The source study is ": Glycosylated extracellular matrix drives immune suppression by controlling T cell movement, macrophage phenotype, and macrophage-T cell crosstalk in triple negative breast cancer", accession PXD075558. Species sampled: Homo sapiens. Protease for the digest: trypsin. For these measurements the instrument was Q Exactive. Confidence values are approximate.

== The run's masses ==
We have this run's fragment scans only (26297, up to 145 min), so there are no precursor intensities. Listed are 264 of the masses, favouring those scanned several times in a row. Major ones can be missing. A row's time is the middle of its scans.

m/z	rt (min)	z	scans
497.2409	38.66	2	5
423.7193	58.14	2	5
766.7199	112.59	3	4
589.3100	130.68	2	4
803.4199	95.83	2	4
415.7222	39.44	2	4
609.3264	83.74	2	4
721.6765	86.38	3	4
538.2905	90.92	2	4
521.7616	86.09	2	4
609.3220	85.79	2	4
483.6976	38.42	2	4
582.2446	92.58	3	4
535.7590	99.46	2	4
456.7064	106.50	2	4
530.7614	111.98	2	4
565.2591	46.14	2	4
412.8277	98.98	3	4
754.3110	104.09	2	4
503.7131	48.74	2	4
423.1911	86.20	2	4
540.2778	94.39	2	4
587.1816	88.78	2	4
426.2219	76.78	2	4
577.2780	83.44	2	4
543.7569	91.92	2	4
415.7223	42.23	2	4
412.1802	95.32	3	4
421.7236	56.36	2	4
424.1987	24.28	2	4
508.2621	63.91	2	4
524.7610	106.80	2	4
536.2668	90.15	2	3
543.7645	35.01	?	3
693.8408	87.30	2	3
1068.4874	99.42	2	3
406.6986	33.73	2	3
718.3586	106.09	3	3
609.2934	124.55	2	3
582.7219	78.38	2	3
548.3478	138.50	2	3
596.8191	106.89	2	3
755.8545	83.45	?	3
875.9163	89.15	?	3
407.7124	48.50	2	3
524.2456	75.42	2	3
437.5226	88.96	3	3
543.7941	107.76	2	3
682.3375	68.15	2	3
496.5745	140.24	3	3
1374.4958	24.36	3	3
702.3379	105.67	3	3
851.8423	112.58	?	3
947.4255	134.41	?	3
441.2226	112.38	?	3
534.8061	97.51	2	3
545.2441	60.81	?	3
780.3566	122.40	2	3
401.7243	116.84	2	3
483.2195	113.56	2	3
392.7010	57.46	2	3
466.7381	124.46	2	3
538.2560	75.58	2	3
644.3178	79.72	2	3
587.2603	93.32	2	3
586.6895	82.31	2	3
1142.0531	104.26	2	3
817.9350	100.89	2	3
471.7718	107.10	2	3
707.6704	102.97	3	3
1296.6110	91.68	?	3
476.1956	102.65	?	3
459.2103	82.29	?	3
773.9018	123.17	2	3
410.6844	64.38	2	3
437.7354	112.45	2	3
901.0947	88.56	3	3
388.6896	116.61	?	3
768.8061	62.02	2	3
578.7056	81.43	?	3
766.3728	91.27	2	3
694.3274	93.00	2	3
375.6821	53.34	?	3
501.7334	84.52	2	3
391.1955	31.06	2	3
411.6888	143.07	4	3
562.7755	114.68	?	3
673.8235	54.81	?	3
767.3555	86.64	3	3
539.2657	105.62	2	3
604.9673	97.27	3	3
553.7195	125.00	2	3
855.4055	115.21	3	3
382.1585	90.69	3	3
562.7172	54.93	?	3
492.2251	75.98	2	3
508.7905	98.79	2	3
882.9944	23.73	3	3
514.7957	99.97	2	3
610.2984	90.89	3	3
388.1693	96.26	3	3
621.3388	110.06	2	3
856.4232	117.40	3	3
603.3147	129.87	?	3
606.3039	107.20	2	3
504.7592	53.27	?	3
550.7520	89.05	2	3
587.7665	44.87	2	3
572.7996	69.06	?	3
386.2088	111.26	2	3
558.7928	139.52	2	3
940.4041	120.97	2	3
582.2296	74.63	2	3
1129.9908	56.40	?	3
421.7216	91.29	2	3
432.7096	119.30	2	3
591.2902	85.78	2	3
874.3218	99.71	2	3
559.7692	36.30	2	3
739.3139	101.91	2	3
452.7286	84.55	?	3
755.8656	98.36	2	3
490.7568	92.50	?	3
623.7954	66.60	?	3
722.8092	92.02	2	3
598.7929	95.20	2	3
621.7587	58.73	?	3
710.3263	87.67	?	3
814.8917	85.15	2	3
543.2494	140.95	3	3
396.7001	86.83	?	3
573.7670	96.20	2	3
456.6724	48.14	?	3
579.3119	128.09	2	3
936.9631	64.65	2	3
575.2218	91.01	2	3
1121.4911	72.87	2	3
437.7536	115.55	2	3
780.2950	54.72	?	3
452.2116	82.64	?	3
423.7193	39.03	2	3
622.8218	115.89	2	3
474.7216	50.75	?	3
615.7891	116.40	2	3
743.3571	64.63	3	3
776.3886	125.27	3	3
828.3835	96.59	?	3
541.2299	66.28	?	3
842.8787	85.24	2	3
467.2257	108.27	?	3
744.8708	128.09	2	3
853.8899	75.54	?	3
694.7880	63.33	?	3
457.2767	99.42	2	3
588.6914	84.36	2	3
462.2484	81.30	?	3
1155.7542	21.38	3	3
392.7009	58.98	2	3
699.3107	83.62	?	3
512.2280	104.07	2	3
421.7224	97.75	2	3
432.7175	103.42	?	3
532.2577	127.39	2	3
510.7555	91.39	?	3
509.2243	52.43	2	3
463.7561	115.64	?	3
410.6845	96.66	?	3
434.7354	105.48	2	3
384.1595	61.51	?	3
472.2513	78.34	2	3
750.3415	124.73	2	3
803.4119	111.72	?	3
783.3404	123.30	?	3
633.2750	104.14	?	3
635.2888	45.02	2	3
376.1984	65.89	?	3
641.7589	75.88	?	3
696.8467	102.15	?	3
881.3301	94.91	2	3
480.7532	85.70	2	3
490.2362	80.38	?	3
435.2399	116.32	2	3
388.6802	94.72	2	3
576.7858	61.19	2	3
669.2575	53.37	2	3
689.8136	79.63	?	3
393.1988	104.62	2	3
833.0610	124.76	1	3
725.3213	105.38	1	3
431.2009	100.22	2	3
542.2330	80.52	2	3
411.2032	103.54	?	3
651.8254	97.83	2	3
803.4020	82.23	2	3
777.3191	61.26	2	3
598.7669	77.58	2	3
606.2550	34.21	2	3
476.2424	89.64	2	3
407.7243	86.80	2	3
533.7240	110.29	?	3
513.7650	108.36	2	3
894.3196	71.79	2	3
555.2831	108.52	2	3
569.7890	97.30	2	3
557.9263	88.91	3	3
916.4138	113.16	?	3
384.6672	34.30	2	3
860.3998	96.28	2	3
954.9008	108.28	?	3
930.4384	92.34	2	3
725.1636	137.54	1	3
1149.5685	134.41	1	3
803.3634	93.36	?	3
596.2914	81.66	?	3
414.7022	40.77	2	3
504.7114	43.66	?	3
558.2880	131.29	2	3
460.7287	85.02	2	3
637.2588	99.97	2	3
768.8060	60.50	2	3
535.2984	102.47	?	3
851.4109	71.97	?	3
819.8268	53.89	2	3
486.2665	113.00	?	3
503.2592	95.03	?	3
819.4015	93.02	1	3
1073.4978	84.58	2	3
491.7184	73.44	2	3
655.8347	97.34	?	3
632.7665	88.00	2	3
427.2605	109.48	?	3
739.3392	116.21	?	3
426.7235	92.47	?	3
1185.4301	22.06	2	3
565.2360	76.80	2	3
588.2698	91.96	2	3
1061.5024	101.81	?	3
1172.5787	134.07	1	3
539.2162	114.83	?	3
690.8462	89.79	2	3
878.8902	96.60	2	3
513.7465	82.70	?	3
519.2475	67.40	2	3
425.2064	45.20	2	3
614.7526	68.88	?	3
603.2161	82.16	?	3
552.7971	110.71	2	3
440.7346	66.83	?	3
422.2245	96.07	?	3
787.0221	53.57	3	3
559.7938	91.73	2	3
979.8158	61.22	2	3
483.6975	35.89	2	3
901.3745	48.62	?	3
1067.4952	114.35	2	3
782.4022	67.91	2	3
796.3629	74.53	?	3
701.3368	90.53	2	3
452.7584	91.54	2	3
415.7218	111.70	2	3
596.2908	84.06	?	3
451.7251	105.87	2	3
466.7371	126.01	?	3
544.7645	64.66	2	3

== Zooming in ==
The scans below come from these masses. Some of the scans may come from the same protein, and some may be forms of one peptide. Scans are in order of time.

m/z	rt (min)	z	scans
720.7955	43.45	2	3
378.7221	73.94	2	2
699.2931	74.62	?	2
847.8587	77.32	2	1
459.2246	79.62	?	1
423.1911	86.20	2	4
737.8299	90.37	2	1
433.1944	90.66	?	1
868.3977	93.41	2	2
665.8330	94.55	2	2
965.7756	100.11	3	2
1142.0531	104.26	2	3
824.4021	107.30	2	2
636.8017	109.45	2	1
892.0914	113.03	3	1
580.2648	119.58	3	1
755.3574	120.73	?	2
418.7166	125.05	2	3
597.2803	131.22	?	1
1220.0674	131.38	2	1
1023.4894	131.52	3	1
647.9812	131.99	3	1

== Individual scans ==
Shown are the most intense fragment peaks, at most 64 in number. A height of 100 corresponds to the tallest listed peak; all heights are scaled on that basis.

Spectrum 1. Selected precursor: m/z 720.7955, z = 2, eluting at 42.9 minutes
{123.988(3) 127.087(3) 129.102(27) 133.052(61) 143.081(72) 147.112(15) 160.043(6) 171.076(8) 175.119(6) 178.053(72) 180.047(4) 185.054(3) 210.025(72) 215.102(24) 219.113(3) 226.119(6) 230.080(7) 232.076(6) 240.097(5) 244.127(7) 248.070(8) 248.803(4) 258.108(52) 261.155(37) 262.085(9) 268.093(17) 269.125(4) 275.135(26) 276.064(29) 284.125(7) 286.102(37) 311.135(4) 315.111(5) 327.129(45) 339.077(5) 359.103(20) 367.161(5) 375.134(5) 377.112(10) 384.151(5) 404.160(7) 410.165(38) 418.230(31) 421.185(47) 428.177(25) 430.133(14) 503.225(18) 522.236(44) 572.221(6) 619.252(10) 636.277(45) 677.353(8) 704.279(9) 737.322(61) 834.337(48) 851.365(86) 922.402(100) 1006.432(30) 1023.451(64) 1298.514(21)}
Possible identities:
  [Carbamyl]-VDC[Carbamidomethyl]TANTNTC[Carbamidomethyl]NK (probable, 90%)
Source protein: Protein disulfide-isomerase A3 (PDIA3, P30101)
Fragment assignments: y1-H2O (129.102), b1 (143.081), y1 (147.112), b2-H2O (240.097), y2-NH3 (244.127), internal-DC[Carbamidomethyl]-CO (248.070), b2 (258.108), y2 (261.155), internal-C[Carbamidomethyl]T (262.085), internal-DC[Carbamidomethyl] (276.064), internal-DC[Carbamidomethyl]T-H2O (359.103), internal-DC[Carbamidomethyl]T (377.112), y3-NH3 (404.160), y3 (421.185), y9-H2O²⁺ (503.225), y4 (522.236), y5-NH3 (619.252), y5 (636.277), y6 (737.322), y7-NH3 (834.337), y7 (851.365), y8 (922.402), y9-NH3 (1006.432), y9 (1023.451), y11 (1298.514)

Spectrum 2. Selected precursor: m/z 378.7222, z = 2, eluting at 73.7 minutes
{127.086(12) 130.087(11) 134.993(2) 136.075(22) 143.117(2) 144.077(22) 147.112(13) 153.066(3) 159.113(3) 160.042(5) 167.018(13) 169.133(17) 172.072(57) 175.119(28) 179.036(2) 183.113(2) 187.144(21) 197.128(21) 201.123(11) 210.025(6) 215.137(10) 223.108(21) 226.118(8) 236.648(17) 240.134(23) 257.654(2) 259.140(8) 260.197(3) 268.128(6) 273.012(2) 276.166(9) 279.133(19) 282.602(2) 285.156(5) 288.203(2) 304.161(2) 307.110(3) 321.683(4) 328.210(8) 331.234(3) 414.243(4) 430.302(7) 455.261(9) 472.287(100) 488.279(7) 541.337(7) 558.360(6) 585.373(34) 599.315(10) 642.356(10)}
Possible identities:
  NGLPVTR (probable, 90%)
Source protein: Protein piccolo (PCLO, Q9Y6V0)
Fragment assignments: a2 (144.077), internal-PV-CO (169.133), b2 (172.072), y1 (175.119), internal-VT-H2O (183.113), internal-PV (197.128), internal-VT (201.123), y4²⁺ (236.648), y2-NH3 (259.140), b3-NH3 (268.128), y2 (276.166), b3 (285.156), y4-NH3 (455.261), y4 (472.287), y5 (585.373)

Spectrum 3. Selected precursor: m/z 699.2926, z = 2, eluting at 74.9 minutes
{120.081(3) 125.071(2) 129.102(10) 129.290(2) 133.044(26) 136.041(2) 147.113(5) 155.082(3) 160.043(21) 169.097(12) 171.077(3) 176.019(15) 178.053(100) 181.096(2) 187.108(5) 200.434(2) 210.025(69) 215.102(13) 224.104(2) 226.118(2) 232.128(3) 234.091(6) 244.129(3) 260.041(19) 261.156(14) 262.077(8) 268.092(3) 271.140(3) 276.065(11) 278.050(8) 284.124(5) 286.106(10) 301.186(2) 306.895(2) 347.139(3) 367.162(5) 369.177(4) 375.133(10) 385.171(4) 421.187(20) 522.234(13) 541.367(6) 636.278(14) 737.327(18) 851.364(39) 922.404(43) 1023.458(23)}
Against scan 1, this peptide measures about 43.01 Da lighter. Shared peaks include that scan's y2, y3, y4, y5, y6, y7, y8 and y9. Moved by the same mass: scan 1's b2 to 215.102.
Possible identities:
  VDC[Carbamidomethyl]TANTNTC[Carbamidomethyl]NK (secure, 99%)
Source protein: Protein disulfide-isomerase A3 (PDIA3, P30101)
Fragment assignments: y1-H2O (129.102), imm C(cam) (133.044), y1 (147.113), a2 (187.108), b2 (215.102), y2-NH3 (244.129), y2 (261.156), a3 (347.139), b3 (375.133), y3 (421.187), y4 (522.234), y5 (636.278), y6 (737.327), y7 (851.364), y8 (922.404), y9 (1023.458)

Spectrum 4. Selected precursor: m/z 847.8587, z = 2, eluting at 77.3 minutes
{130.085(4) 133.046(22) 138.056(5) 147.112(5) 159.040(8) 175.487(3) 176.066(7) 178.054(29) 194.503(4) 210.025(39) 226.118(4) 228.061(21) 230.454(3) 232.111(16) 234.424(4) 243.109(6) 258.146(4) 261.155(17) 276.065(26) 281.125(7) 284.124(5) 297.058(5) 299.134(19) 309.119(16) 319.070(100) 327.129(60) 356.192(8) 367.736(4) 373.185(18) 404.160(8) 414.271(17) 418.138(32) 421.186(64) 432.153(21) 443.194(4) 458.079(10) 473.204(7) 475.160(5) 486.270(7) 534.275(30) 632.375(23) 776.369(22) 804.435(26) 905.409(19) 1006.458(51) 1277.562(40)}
Possible identities:
  [Carbamyl]-DC[Carbamidomethyl]VGDVTENQIC[Carbamidomethyl]NK (probable, 90%)
Source protein: Thrombospondin-1 (THBS1, P07996)
Fragment assignments: y1-NH3 (130.085), y1 (147.112), b1 (159.040), internal-NQ (243.109), y2 (261.155), b2 (319.070), internal-NQI (356.192), y3-NH3 (404.160), b3 (418.138), y3 (421.186), internal-C[Carbamidomethyl]VGD (432.153), b4 (475.160), y4 (534.275), y6 (776.369), y7 (905.409), y8 (1006.458), y11 (1277.562)

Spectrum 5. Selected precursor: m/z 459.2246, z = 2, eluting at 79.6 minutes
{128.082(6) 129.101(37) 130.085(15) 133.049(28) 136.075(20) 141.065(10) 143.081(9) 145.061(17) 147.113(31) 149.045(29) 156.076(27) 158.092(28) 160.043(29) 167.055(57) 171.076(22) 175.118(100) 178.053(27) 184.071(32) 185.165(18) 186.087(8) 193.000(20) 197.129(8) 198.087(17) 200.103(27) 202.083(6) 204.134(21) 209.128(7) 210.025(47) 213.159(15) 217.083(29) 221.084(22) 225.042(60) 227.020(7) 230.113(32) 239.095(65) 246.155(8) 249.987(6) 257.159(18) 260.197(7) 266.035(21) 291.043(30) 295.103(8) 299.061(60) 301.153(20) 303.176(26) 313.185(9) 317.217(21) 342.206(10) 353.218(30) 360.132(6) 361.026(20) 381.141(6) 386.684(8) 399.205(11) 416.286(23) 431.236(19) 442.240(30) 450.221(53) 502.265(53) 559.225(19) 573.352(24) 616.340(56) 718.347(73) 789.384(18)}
Possible identities:
  QASEAQQR (secure, 99%)
Source protein: Laminin subunit beta-2 (LAMB2, P55268)
Fragment assignments: y1-NH3 (158.092), y1 (175.118), b2 (200.103), y2 (303.176), y7-NH3²⁺ (386.684), y3 (431.236), precursor-H2O²⁺ (450.221), y6 (718.347), y7 (789.384)

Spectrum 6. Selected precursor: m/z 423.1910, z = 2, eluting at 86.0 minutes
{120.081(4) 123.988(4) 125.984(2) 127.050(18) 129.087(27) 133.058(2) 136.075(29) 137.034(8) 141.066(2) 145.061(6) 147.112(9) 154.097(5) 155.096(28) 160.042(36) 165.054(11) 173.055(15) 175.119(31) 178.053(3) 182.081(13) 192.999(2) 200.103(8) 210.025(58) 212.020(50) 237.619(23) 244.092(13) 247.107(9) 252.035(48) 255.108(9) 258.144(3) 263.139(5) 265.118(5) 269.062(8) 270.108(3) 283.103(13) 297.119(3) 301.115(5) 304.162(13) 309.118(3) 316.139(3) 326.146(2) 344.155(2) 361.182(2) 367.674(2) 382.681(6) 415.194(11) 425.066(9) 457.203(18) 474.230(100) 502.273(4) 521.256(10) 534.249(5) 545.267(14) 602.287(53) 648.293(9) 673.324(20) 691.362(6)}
Possible identities:
  GDAGAP[Oxidation]GER (probable, 90%)
Source protein: Collagen alpha-1(III) chain (COL3A1, P02461)
Fragment assignments: a2 (145.061), b2 (173.055), y1 (175.119), internal-AGA (200.103), y4²⁺ (237.619), b3 (244.092), b4-H2O (283.103), b4 (301.115), y2 (304.162), y3-NH3 (344.155), y3 (361.182), y4-NH3 (457.203), y4 (474.230), y5 (545.267), y6 (602.287), y7 (673.324)

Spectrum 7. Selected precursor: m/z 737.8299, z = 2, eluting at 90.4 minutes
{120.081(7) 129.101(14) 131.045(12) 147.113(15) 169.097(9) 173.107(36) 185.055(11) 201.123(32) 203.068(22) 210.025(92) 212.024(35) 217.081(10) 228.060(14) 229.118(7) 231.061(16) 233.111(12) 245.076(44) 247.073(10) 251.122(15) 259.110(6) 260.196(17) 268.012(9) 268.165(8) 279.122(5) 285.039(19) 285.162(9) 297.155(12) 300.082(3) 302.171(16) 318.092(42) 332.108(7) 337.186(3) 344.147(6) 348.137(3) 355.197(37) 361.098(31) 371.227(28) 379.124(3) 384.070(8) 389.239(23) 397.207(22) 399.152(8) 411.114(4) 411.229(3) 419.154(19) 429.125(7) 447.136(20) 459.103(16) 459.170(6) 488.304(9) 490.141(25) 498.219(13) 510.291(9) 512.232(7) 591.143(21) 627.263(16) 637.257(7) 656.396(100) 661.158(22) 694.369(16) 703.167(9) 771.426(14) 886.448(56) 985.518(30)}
Possible identities:
  [Carbamyl]-SDDEVDDPAVELK (uncertain, 40%)
Source protein: Collagen alpha-3(VI) chain (COL6A3, P12111), if the peptide is right
Fragment assignments: y1-H2O (129.101), b1 (131.045), y1 (147.113), b2-H2O (228.060), y2 (260.196), internal-PAV (268.165), internal-DEV (344.147), b3 (361.098), y3-H2O (371.227), y3 (389.239), internal-PAVE (397.207), internal-DDPA (399.152), internal-DDEV (459.170), y4 (488.304), b4 (490.141), internal-PAVEL (510.291), y6 (656.396), y7 (771.426), y8 (886.448), y9 (985.518)

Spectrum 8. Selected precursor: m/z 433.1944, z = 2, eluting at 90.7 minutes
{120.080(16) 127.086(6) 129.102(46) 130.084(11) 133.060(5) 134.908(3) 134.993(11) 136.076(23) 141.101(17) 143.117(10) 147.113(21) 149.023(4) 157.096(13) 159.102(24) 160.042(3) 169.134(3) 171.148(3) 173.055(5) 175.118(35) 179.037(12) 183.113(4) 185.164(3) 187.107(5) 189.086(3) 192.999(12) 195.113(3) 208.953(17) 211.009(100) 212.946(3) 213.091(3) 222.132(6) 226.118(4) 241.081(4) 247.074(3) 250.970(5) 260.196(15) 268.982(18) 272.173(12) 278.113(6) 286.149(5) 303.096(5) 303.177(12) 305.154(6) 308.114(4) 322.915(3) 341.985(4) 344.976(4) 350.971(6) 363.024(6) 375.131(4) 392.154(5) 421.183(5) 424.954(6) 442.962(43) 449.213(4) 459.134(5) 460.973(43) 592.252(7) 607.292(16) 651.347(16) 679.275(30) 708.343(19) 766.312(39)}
Possible identities:
  VSSC[Carbamidomethyl]EQR (probable, 95%)
Source protein: Palladin (PALLD, Q8WX93)
Fragment assignments: y1 (175.118), b2 (187.107), y2-NH3 (286.149), y2 (303.177), y4 (592.252), y5 (679.275), y6 (766.312)

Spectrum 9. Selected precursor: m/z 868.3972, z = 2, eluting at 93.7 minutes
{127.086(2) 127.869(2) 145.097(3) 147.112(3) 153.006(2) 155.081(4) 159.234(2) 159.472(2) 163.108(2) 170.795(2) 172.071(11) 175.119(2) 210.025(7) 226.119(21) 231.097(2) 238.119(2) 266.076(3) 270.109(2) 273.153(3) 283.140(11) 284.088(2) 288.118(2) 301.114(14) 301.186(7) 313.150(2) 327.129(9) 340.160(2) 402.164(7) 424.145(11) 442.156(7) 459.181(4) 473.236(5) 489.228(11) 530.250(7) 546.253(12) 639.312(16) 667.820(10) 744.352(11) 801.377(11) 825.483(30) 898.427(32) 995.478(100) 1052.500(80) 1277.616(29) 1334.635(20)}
Possible identities:
  NGETGPQGPPGPTGP[Oxidation]GGDK (favoured, 65%)
Source protein: Collagen alpha-1(III) chain (COL3A1, P02461), if the peptide is right
Fragment assignments: internal-GP-CO (127.086), y1 (147.112), internal-GP (155.081), b2 (172.071), internal-PQ (226.119), internal-ET (231.097), internal-GET-H2O (270.109), internal-GPQ (283.140), b3-NH3 (284.088), internal-GET (288.118), b3 (301.114), internal-GPTG (313.150), internal-GPQG (340.160), b4 (402.164), b5-NH3 (442.156), b5 (459.181), y5 (489.228), y6 (546.253), y14²⁺ (639.312), y15²⁺ (667.820), y8 (744.352), y9 (801.377), y10 (898.427), y11 (995.478), y12 (1052.500), y14 (1277.616), y15 (1334.635)

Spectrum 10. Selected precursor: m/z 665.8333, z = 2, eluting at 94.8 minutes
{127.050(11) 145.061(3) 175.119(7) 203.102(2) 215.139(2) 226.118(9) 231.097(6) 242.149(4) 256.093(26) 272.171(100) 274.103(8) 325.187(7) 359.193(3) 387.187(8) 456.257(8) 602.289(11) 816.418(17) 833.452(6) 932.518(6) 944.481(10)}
Possible identities:
  [Carbamyl]-TELQTITNDPR (probable, 90%)
Source protein: Collagen alpha-3(VI) chain (COL6A3, P12111)
Fragment assignments: b1 (145.061), y1 (175.119), internal-TI (215.139), internal-LQ (242.149), b2-H2O (256.093), y2 (272.171), b2 (274.103), a3 (359.193), b3 (387.187), y5 (602.289), y7 (816.418)

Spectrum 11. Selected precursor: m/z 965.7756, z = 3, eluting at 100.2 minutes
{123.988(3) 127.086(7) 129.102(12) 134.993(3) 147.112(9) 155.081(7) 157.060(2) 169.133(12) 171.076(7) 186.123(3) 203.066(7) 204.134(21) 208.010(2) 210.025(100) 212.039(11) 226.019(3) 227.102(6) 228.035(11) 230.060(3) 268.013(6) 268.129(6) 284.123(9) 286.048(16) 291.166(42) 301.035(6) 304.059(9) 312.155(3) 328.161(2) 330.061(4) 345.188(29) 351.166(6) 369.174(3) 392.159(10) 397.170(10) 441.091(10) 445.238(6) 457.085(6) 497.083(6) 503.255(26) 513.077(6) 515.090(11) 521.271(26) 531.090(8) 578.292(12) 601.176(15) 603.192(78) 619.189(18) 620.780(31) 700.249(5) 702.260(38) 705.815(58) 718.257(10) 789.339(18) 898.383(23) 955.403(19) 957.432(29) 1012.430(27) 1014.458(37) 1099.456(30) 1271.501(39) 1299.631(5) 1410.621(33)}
Possible identities:
  GPP[Oxidation]GPVGP[Oxidation]PGSNGPVGEP[Oxidation]GPEGPAGNDGTP[Oxidation]GR (outside chance, 30%)
  GPPGP[Oxidation]VGPP[Oxidation]GSNGPVGEP[Oxidation]GPEGPAGNDGTP[Oxidation]GR (outside chance, 5%)
These differ only in where the modification sits.
Source protein: Collagen alpha-2(V) chain (COL5A2, P05997), if the peptide is right
Fragment assignments (best match): a2 (127.086), b2 (155.081), b3 (268.129), internal-GPE (284.123), y3-NH3 (328.161), y3 (345.188), internal-EP[Oxidation]GP (397.170), y5 (503.255), b6 (521.271), b7 (578.292), y13²⁺ (620.780), y15²⁺ (705.815), y8 (789.339), y10 (957.432), y11 (1014.458), b15 (1299.631), y15 (1410.621)

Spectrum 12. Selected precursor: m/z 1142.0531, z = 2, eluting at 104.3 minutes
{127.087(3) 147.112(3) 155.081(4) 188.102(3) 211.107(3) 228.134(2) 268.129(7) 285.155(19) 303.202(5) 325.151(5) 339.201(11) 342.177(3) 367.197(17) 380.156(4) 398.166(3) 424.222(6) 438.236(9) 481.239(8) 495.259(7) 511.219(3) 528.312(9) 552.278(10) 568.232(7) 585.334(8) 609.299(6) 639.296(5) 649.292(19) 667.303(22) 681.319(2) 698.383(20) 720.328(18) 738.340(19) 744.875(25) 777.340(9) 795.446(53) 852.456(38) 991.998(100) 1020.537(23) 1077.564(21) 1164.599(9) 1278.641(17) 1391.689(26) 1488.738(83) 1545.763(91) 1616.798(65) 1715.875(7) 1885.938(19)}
Possible identities:
  GEGGPP[Oxidation]GVAGPP[Oxidation]GGSGPAGPP[Oxidation]GPQGVK (favoured, 75%)
Source protein: Collagen alpha-1(III) chain (COL3A1, P02461), if the peptide is right
Fragment assignments: internal-GP-CO (127.087), y1 (147.112), internal-GP (155.081), internal-PP[Oxidation] (211.107), internal-GVA (228.134), internal-GPP[Oxidation] (268.129), internal-QGV (285.155), y3 (303.202), internal-GGPP[Oxidation] (325.151), internal-PP[Oxidation]GV (367.197), b5-H2O (380.156), b5 (398.166), internal-PP[Oxidation]GVA (438.236), y5 (528.312), internal-P[Oxidation]GPQGV (552.278), b7 (568.232), y6 (585.334), b8-H2O (649.292), b8 (667.303), y7 (698.383), b9-H2O (720.328), b9 (738.340), y17²⁺ (744.875), y9 (852.456), y23²⁺ (991.998), y11 (1020.537), y12 (1077.564), y13 (1164.599), y15 (1278.641), y16 (1391.689), y17 (1488.738), y18 (1545.763), y19 (1616.798), y20 (1715.875), y22 (1885.938)

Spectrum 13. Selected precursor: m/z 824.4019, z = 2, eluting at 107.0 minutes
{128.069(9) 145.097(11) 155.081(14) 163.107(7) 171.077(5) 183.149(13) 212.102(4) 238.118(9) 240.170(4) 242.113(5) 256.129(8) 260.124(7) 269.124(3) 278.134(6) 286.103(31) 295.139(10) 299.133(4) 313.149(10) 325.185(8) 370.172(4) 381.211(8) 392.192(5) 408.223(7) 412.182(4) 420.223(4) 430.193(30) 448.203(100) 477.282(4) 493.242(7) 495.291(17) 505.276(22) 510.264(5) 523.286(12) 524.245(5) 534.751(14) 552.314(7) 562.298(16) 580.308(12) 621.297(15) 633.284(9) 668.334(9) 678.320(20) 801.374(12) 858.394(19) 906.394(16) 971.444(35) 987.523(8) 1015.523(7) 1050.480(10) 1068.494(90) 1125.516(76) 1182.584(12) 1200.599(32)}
Possible identities: no reliable match

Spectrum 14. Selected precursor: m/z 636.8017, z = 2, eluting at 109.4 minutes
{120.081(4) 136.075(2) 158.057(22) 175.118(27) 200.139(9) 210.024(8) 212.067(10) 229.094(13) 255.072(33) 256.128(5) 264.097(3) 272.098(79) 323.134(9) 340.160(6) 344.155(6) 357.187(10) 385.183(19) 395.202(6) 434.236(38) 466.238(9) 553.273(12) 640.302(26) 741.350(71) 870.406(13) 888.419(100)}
Possible identities:
  [Carbamyl]-NNLFTSSAGYR (probable, 90%)
Source protein: Collagen alpha-3(VI) chain (COL6A3, P12111)
Fragment assignments: imm F (120.081), imm Y (136.075), b1 (158.057), y1 (175.118), b2-NH3 (255.072), b2 (272.098), a3 (357.187), b3 (385.183), y3 (395.202), y4 (466.238), y5 (553.273), y6 (640.302), y7 (741.350), y8-H2O (870.406), y8 (888.419)

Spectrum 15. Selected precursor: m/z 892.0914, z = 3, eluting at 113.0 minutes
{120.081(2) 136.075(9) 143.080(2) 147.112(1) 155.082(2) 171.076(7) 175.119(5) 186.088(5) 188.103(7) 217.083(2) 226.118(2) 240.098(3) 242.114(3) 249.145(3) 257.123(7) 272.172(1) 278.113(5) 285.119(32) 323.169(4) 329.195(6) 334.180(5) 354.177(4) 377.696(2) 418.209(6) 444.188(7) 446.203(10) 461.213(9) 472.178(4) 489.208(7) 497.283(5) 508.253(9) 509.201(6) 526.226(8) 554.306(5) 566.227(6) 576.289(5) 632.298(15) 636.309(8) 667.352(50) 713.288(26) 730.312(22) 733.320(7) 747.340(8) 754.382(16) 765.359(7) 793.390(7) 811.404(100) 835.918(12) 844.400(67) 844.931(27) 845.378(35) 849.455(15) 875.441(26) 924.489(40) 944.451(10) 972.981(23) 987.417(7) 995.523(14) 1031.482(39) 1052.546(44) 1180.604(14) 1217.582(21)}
Possible identities:
  GFP[Oxidation]GNP[Oxidation]GAP[Oxidation]GSPGPAGQQGAIGSP[Oxidation]GPAGPR (favoured, 65%)
Source protein: Collagen alpha-1(III) chain (COL3A1, P02461), if the peptide is right
Fragment assignments: imm F (120.081), internal-P[Oxidation]G-CO (143.080), internal-PG (155.082), internal-P[Oxidation]G (171.076), y1 (175.119), internal-GQ (186.088), internal-GPA (226.118), internal-P[Oxidation]GA (242.114), y5²⁺ (249.145), internal-QQ (257.123), y2 (272.172), internal-P[Oxidation]GN (285.119), internal-PGPA (323.169), y3 (329.195), y7²⁺ (334.180), internal-PAGQ (354.177), y8²⁺ (377.696), a5 (461.213), b5-NH3 (472.178), b5 (489.208), y5 (497.283), internal-PGPAGQ (508.253), internal-P[Oxidation]GNP[Oxidation]GA (526.226), y6 (554.306), y7 (667.352), b8-NH3 (713.288), b8 (730.312), y8 (754.382), y9-H2O (793.390), y9 (811.404), y19-NH3²⁺ (835.918), y10 (924.489), y22²⁺ (972.981), b11 (987.417), y11 (995.523), y12 (1052.546), y13 (1180.604)

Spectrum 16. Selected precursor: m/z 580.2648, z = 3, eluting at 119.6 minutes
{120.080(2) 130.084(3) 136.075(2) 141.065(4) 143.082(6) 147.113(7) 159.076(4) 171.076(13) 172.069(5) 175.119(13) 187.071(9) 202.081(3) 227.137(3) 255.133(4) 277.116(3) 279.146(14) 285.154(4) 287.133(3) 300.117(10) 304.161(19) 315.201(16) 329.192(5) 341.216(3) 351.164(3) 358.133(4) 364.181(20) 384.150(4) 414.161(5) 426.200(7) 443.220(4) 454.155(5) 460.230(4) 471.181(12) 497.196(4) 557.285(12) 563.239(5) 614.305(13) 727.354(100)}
Possible identities:
  GENGLP[Oxidation]GENGAP[Oxidation]GPMGPR (outside chance, 35%)
Source protein: Collagen alpha-1(III) chain (COL3A1, P02461), if the peptide is right
Fragment assignments: internal-P[Oxidation]G-CO (143.082), a2 (159.076), internal-P[Oxidation]G (171.076), y1 (175.119), b2 (187.071), internal-LP[Oxidation] (227.137), y5²⁺ (279.146), internal-NGL (285.154), internal-P[Oxidation]GE (300.117), y3 (329.192), b4 (358.133), y7²⁺ (364.181), internal-P[Oxidation]GEN (414.161), y4 (460.230), internal-P[Oxidation]GENG (471.181), y5 (557.285), y6 (614.305), y7 (727.354)

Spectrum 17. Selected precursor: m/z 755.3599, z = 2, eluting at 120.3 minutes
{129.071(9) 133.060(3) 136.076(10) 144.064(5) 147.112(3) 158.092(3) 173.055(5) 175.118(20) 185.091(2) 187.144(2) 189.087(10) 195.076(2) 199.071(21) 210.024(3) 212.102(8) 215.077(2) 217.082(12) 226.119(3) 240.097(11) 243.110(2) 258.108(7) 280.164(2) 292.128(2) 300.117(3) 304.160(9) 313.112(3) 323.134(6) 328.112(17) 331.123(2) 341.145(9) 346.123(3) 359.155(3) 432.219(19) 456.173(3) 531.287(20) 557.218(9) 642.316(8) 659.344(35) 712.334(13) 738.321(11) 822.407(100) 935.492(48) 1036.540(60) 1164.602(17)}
Possible identities:
  DTEQTLYQVQER (secure, 99%)
Source protein: Laminin subunit beta-2 (LAMB2, P55268)
Fragment assignments: imm Y (136.076), y1-NH3 (158.092), y1 (175.118), a2 (189.087), b2-H2O (199.071), b2 (217.082), internal-EQ-H2O (240.097), internal-EQ (258.108), internal-YQ (292.128), y2 (304.160), b3-H2O (328.112), internal-TEQ-H2O (341.145), b3 (346.123), internal-TEQ (359.155), y3 (432.219), b4-H2O (456.173), y4 (531.287), b5-H2O (557.218), y5-NH3 (642.316), y5 (659.344), y6 (822.407), y7 (935.492), y8 (1036.540), y9 (1164.602)

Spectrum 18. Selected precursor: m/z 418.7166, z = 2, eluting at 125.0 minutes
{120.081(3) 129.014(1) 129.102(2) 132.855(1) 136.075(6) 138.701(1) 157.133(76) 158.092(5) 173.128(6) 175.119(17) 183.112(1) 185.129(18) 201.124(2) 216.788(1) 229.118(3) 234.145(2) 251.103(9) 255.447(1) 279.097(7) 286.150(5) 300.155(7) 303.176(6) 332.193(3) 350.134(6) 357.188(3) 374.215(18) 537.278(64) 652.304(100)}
Possible identities:
  ALDYAQR (secure, 99%)
Source protein: Collagen alpha-3(VI) chain (COL6A3, P12111)
Fragment assignments: imm Y (136.075), a2 (157.133), y1-NH3 (158.092), y1 (175.119), b2 (185.129), internal-LD-CO (201.124), internal-LD (229.118), internal-DY-CO (251.103), internal-DY (279.097), y2-NH3 (286.150), b3 (300.155), y2 (303.176), internal-DYA (350.134), y3-NH3 (357.188), y3 (374.215), y4 (537.278), y5 (652.304)

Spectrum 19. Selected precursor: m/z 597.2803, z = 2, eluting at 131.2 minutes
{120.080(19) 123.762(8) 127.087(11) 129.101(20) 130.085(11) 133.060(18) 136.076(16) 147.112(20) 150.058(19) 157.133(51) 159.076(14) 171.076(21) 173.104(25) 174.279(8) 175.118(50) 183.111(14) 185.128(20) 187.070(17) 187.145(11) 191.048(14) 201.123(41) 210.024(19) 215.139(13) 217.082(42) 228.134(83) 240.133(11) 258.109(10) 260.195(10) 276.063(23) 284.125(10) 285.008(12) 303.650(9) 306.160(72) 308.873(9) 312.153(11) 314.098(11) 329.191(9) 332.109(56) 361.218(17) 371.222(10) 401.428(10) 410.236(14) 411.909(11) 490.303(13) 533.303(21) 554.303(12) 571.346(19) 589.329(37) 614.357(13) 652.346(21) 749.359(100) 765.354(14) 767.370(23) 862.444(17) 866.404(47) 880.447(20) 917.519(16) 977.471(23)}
Possible identities:
  TDDLC[Carbamidomethyl]LDVSR (probable, 90%)
Source protein: Polypeptide N-acetylgalactosaminyltransferase 13 (GALNT13, Q8IUC8)
Fragment assignments: y1 (175.118), b2 (217.082), b3-H2O (314.098), b3 (332.109), y3 (361.218), y5 (589.329), y6 (749.359), y7 (862.444), y8 (977.471)

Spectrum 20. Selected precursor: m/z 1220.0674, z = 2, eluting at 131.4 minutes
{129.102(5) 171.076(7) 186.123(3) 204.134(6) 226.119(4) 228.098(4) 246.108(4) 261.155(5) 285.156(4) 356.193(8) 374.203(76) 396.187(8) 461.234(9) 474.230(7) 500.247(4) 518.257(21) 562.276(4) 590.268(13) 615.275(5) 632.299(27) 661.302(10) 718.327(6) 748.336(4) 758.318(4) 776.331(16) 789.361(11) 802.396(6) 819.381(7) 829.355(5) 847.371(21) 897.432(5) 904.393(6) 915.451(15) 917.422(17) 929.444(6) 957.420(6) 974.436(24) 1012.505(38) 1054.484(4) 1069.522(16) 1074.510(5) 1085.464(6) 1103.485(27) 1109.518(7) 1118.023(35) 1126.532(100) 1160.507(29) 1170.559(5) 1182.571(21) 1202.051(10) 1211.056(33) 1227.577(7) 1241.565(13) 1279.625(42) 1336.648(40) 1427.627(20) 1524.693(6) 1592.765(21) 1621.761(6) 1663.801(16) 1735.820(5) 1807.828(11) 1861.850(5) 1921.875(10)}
Possible identities:
  GEP[Oxidation]GPQGHAGAQGPP[Oxidation]GPP[Oxidation]GINGSP[Oxidation]GGK (favoured, 65%)
Source protein: Collagen alpha-1(III) chain (COL3A1, P02461), if the peptide is right
Fragment assignments: y1-H2O (129.102), internal-P[Oxidation]G (171.076), y2-H2O (186.123), y2 (204.134), internal-PQ (226.119), internal-P[Oxidation]GG (228.098), y3 (261.155), internal-GIN (285.156), y4-H2O (356.193), y4 (374.203), internal-P[Oxidation]GPQ (396.187), y5 (461.234), y6-H2O (500.247), y6 (518.257), internal-P[Oxidation]GPQGH (590.268), y7-NH3 (615.275), y7 (632.299), a8 (748.336), b8-H2O (758.318), b8 (776.331), b9-H2O (829.355), b9 (847.371), b10 (904.393), y10 (915.451), y21²⁺ (929.444), b11-H2O (957.420), y11 (1012.505), y12 (1069.522), b12 (1103.485), y25-H2O²⁺ (1118.023), b13 (1160.507), y13 (1182.571), precursor-H2O²⁺ (1211.056), y14 (1279.625), y15 (1336.648), b16 (1427.627), b17 (1524.693), y18 (1592.765), y19 (1663.801), b20 (1807.828), b21 (1921.875)

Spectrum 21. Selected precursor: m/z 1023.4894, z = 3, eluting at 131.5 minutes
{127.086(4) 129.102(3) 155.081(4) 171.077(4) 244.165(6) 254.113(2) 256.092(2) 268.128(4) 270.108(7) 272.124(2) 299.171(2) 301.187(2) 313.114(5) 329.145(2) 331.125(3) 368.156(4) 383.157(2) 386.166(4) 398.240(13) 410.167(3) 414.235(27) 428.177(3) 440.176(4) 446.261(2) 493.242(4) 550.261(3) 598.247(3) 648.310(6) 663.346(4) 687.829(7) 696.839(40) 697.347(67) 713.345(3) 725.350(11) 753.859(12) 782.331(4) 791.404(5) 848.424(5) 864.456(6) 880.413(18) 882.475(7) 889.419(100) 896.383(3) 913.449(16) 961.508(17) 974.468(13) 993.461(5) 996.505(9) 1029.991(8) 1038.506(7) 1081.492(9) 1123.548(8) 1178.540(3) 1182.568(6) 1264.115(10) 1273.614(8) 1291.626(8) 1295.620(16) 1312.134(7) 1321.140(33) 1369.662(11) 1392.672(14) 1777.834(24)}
Possible identities:
  GDTGPP[Oxidation]GPQGLQGLP[Oxidation]GTGGPP[Oxidation]GENGKP[Oxidation]GEPGPK (outside chance, 35%)
  GDTGPP[Oxidation]GPQGLQGLP[Oxidation]GTGGPP[Oxidation]GENGKPGEP[Oxidation]GPK (outside chance, 35%)
These differ only in where the modification sits.
Source protein: Collagen alpha-1(III) chain (COL3A1, P02461), if the peptide is right
Fragment assignments (best match): internal-GP-CO (127.086), y1-H2O (129.102), internal-GP (155.081), internal-P[Oxidation]G (171.077), y2 (244.165), internal-P[Oxidation]GT-H2O (254.113), b3-H2O (256.092), internal-GPP[Oxidation] (268.128), internal-P[Oxidation]GT (272.124), internal-QGL (299.171), y3 (301.187), b4-H2O (313.114), internal-P[Oxidation]GTG (329.145), b4 (331.125), internal-P[Oxidation]GTGG (386.166), y4 (398.240), b5-H2O (410.167), b5 (428.177), internal-PP[Oxidation]GPQ (493.242), internal-PP[Oxidation]GPQG (550.261), b7 (598.247), y13²⁺ (648.310), y14-H2O²⁺ (687.829), y14²⁺ (696.839), y7 (697.347), y15²⁺ (725.350), y16²⁺ (753.859), y9-H2O (864.456), y19-H2O²⁺ (880.413), y9 (882.475), y19²⁺ (889.419), y21²⁺ (974.468), b11 (993.461), y10 (996.505), y22-NH3²⁺ (1029.991), y22²⁺ (1038.506), y24²⁺ (1123.548), b13 (1178.540), y12 (1182.568), b14-H2O (1273.614), b14 (1291.626), y13 (1295.620), y28-H2O²⁺ (1312.134), y28²⁺ (1321.140), y29²⁺ (1369.662), y14 (1392.672), y19 (1777.834)

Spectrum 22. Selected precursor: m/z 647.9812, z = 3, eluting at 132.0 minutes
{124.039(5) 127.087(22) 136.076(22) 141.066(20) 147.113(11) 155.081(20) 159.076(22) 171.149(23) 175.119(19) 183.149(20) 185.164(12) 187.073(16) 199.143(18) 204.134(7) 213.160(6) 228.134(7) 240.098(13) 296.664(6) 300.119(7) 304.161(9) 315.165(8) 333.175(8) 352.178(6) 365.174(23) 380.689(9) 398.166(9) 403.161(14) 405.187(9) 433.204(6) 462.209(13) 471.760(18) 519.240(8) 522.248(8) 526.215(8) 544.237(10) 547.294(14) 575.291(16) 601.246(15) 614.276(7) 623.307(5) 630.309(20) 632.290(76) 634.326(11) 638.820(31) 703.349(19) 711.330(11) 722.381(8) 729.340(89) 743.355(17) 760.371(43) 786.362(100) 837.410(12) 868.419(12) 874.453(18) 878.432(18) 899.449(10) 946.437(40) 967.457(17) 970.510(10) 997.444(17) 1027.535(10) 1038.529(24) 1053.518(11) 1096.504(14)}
Possible identities:
  GEP[Oxidation]GPHGIQGPIGPP[Oxidation]GEEGK (favoured, 70%)
Source protein: Collagen alpha-2(V) chain (COL5A2, P05997), if the peptide is right
Fragment assignments: internal-GP-CO (127.087), y1 (147.113), internal-GP (155.081), a2 (159.076), b2 (187.073), y2 (204.134), b3 (300.119), y3-H2O (315.165), y3 (333.175), y7²⁺ (365.174), internal-P[Oxidation]GPH (405.187), internal-P[Oxidation]GPHG (462.209), y5 (519.240), b11²⁺ (522.248), internal-PP[Oxidation]GEE (526.215), internal-P[Oxidation]GPHGI (575.291), y6-H2O (614.276), y6 (632.290), b15-H2O²⁺ (703.349), y7-H2O (711.330), y7 (729.340), y8 (786.362), y18²⁺ (878.432), y9 (899.449), b10 (946.437), y11 (1053.518)

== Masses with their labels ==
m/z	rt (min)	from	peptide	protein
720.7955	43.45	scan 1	[Carbamyl]-VDC[Carbamidomethyl]TANTNTC[Carbamidomethyl]NK	PDIA3
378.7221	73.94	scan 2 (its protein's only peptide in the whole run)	NGLPVTR	PCLO (rests on one peptide)
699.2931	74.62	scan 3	VDC[Carbamidomethyl]TANTNTC[Carbamidomethyl]NK	PDIA3
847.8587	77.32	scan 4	[Carbamyl]-DC[Carbamidomethyl]VGDVTENQIC[Carbamidomethyl]NK	THBS1
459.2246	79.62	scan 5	QASEAQQR	LAMB2
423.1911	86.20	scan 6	GDAGAP[Oxidation]GER	COL3A1
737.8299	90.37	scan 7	[Carbamyl]-SDDEVDDPAVELK (only a guess)	COL6A3, if the peptide is right
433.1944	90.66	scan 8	VSSC[Carbamidomethyl]EQR	PALLD
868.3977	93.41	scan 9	NGETGPQGPPGPTGP[Oxidation]GGDK (uncertain)	COL3A1, if the peptide is right
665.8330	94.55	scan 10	[Carbamyl]-TELQTITNDPR	COL6A3
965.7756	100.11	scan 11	GPP[Oxidation]GPVGP[Oxidation]PGSNGPVGEP[Oxidation]GPEGPAGNDGTP[Oxidation]GR (only a guess)	COL5A2, if the peptide is right
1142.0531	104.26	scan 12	GEGGPP[Oxidation]GVAGPP[Oxidation]GGSGPAGPP[Oxidation]GPQGVK (uncertain)	COL3A1, if the peptide is right
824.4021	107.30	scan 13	unlabelled	-
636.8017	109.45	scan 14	[Carbamyl]-NNLFTSSAGYR	COL6A3
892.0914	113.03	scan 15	GFP[Oxidation]GNP[Oxidation]GAP[Oxidation]GSPGPAGQQGAIGSP[Oxidation]GPAGPR (uncertain)	COL3A1, if the peptide is right
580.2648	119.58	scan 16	GENGLP[Oxidation]GENGAP[Oxidation]GPMGPR (only a guess)	COL3A1, if the peptide is right
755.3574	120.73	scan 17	DTEQTLYQVQER	LAMB2
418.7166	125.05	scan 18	ALDYAQR	COL6A3
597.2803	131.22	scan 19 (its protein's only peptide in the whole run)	TDDLC[Carbamidomethyl]LDVSR	GALNT13 (rests on one peptide)
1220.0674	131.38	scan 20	GEP[Oxidation]GPQGHAGAQGPP[Oxidation]GPP[Oxidation]GINGSP[Oxidation]GGK (uncertain)	COL3A1, if the peptide is right
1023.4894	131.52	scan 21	GDTGPP[Oxidation]GPQGLQGLP[Oxidation]GTGGPP[Oxidation]GENGKP[Oxidation]GEPGPK (only a guess)	COL3A1, if the peptide is right
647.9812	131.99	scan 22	GEP[Oxidation]GPHGIQGPIGPP[Oxidation]GEEGK (uncertain)	COL5A2, if the peptide is right

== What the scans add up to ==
- Scans 5 and 17: 2 peptides of Laminin subunit beta-2 (LAMB2, P55268). These scans cover residues 1483-1490 and 1634-1645 of its 1798 residues.
- Scans 10, 14 and 18: 3 peptides of Collagen alpha-3(VI) chain (COL6A3, P12111). These scans cover residues 534-544, 919-925 and 1581-1591 of its 3177 residues. Scan 7 may belong here too.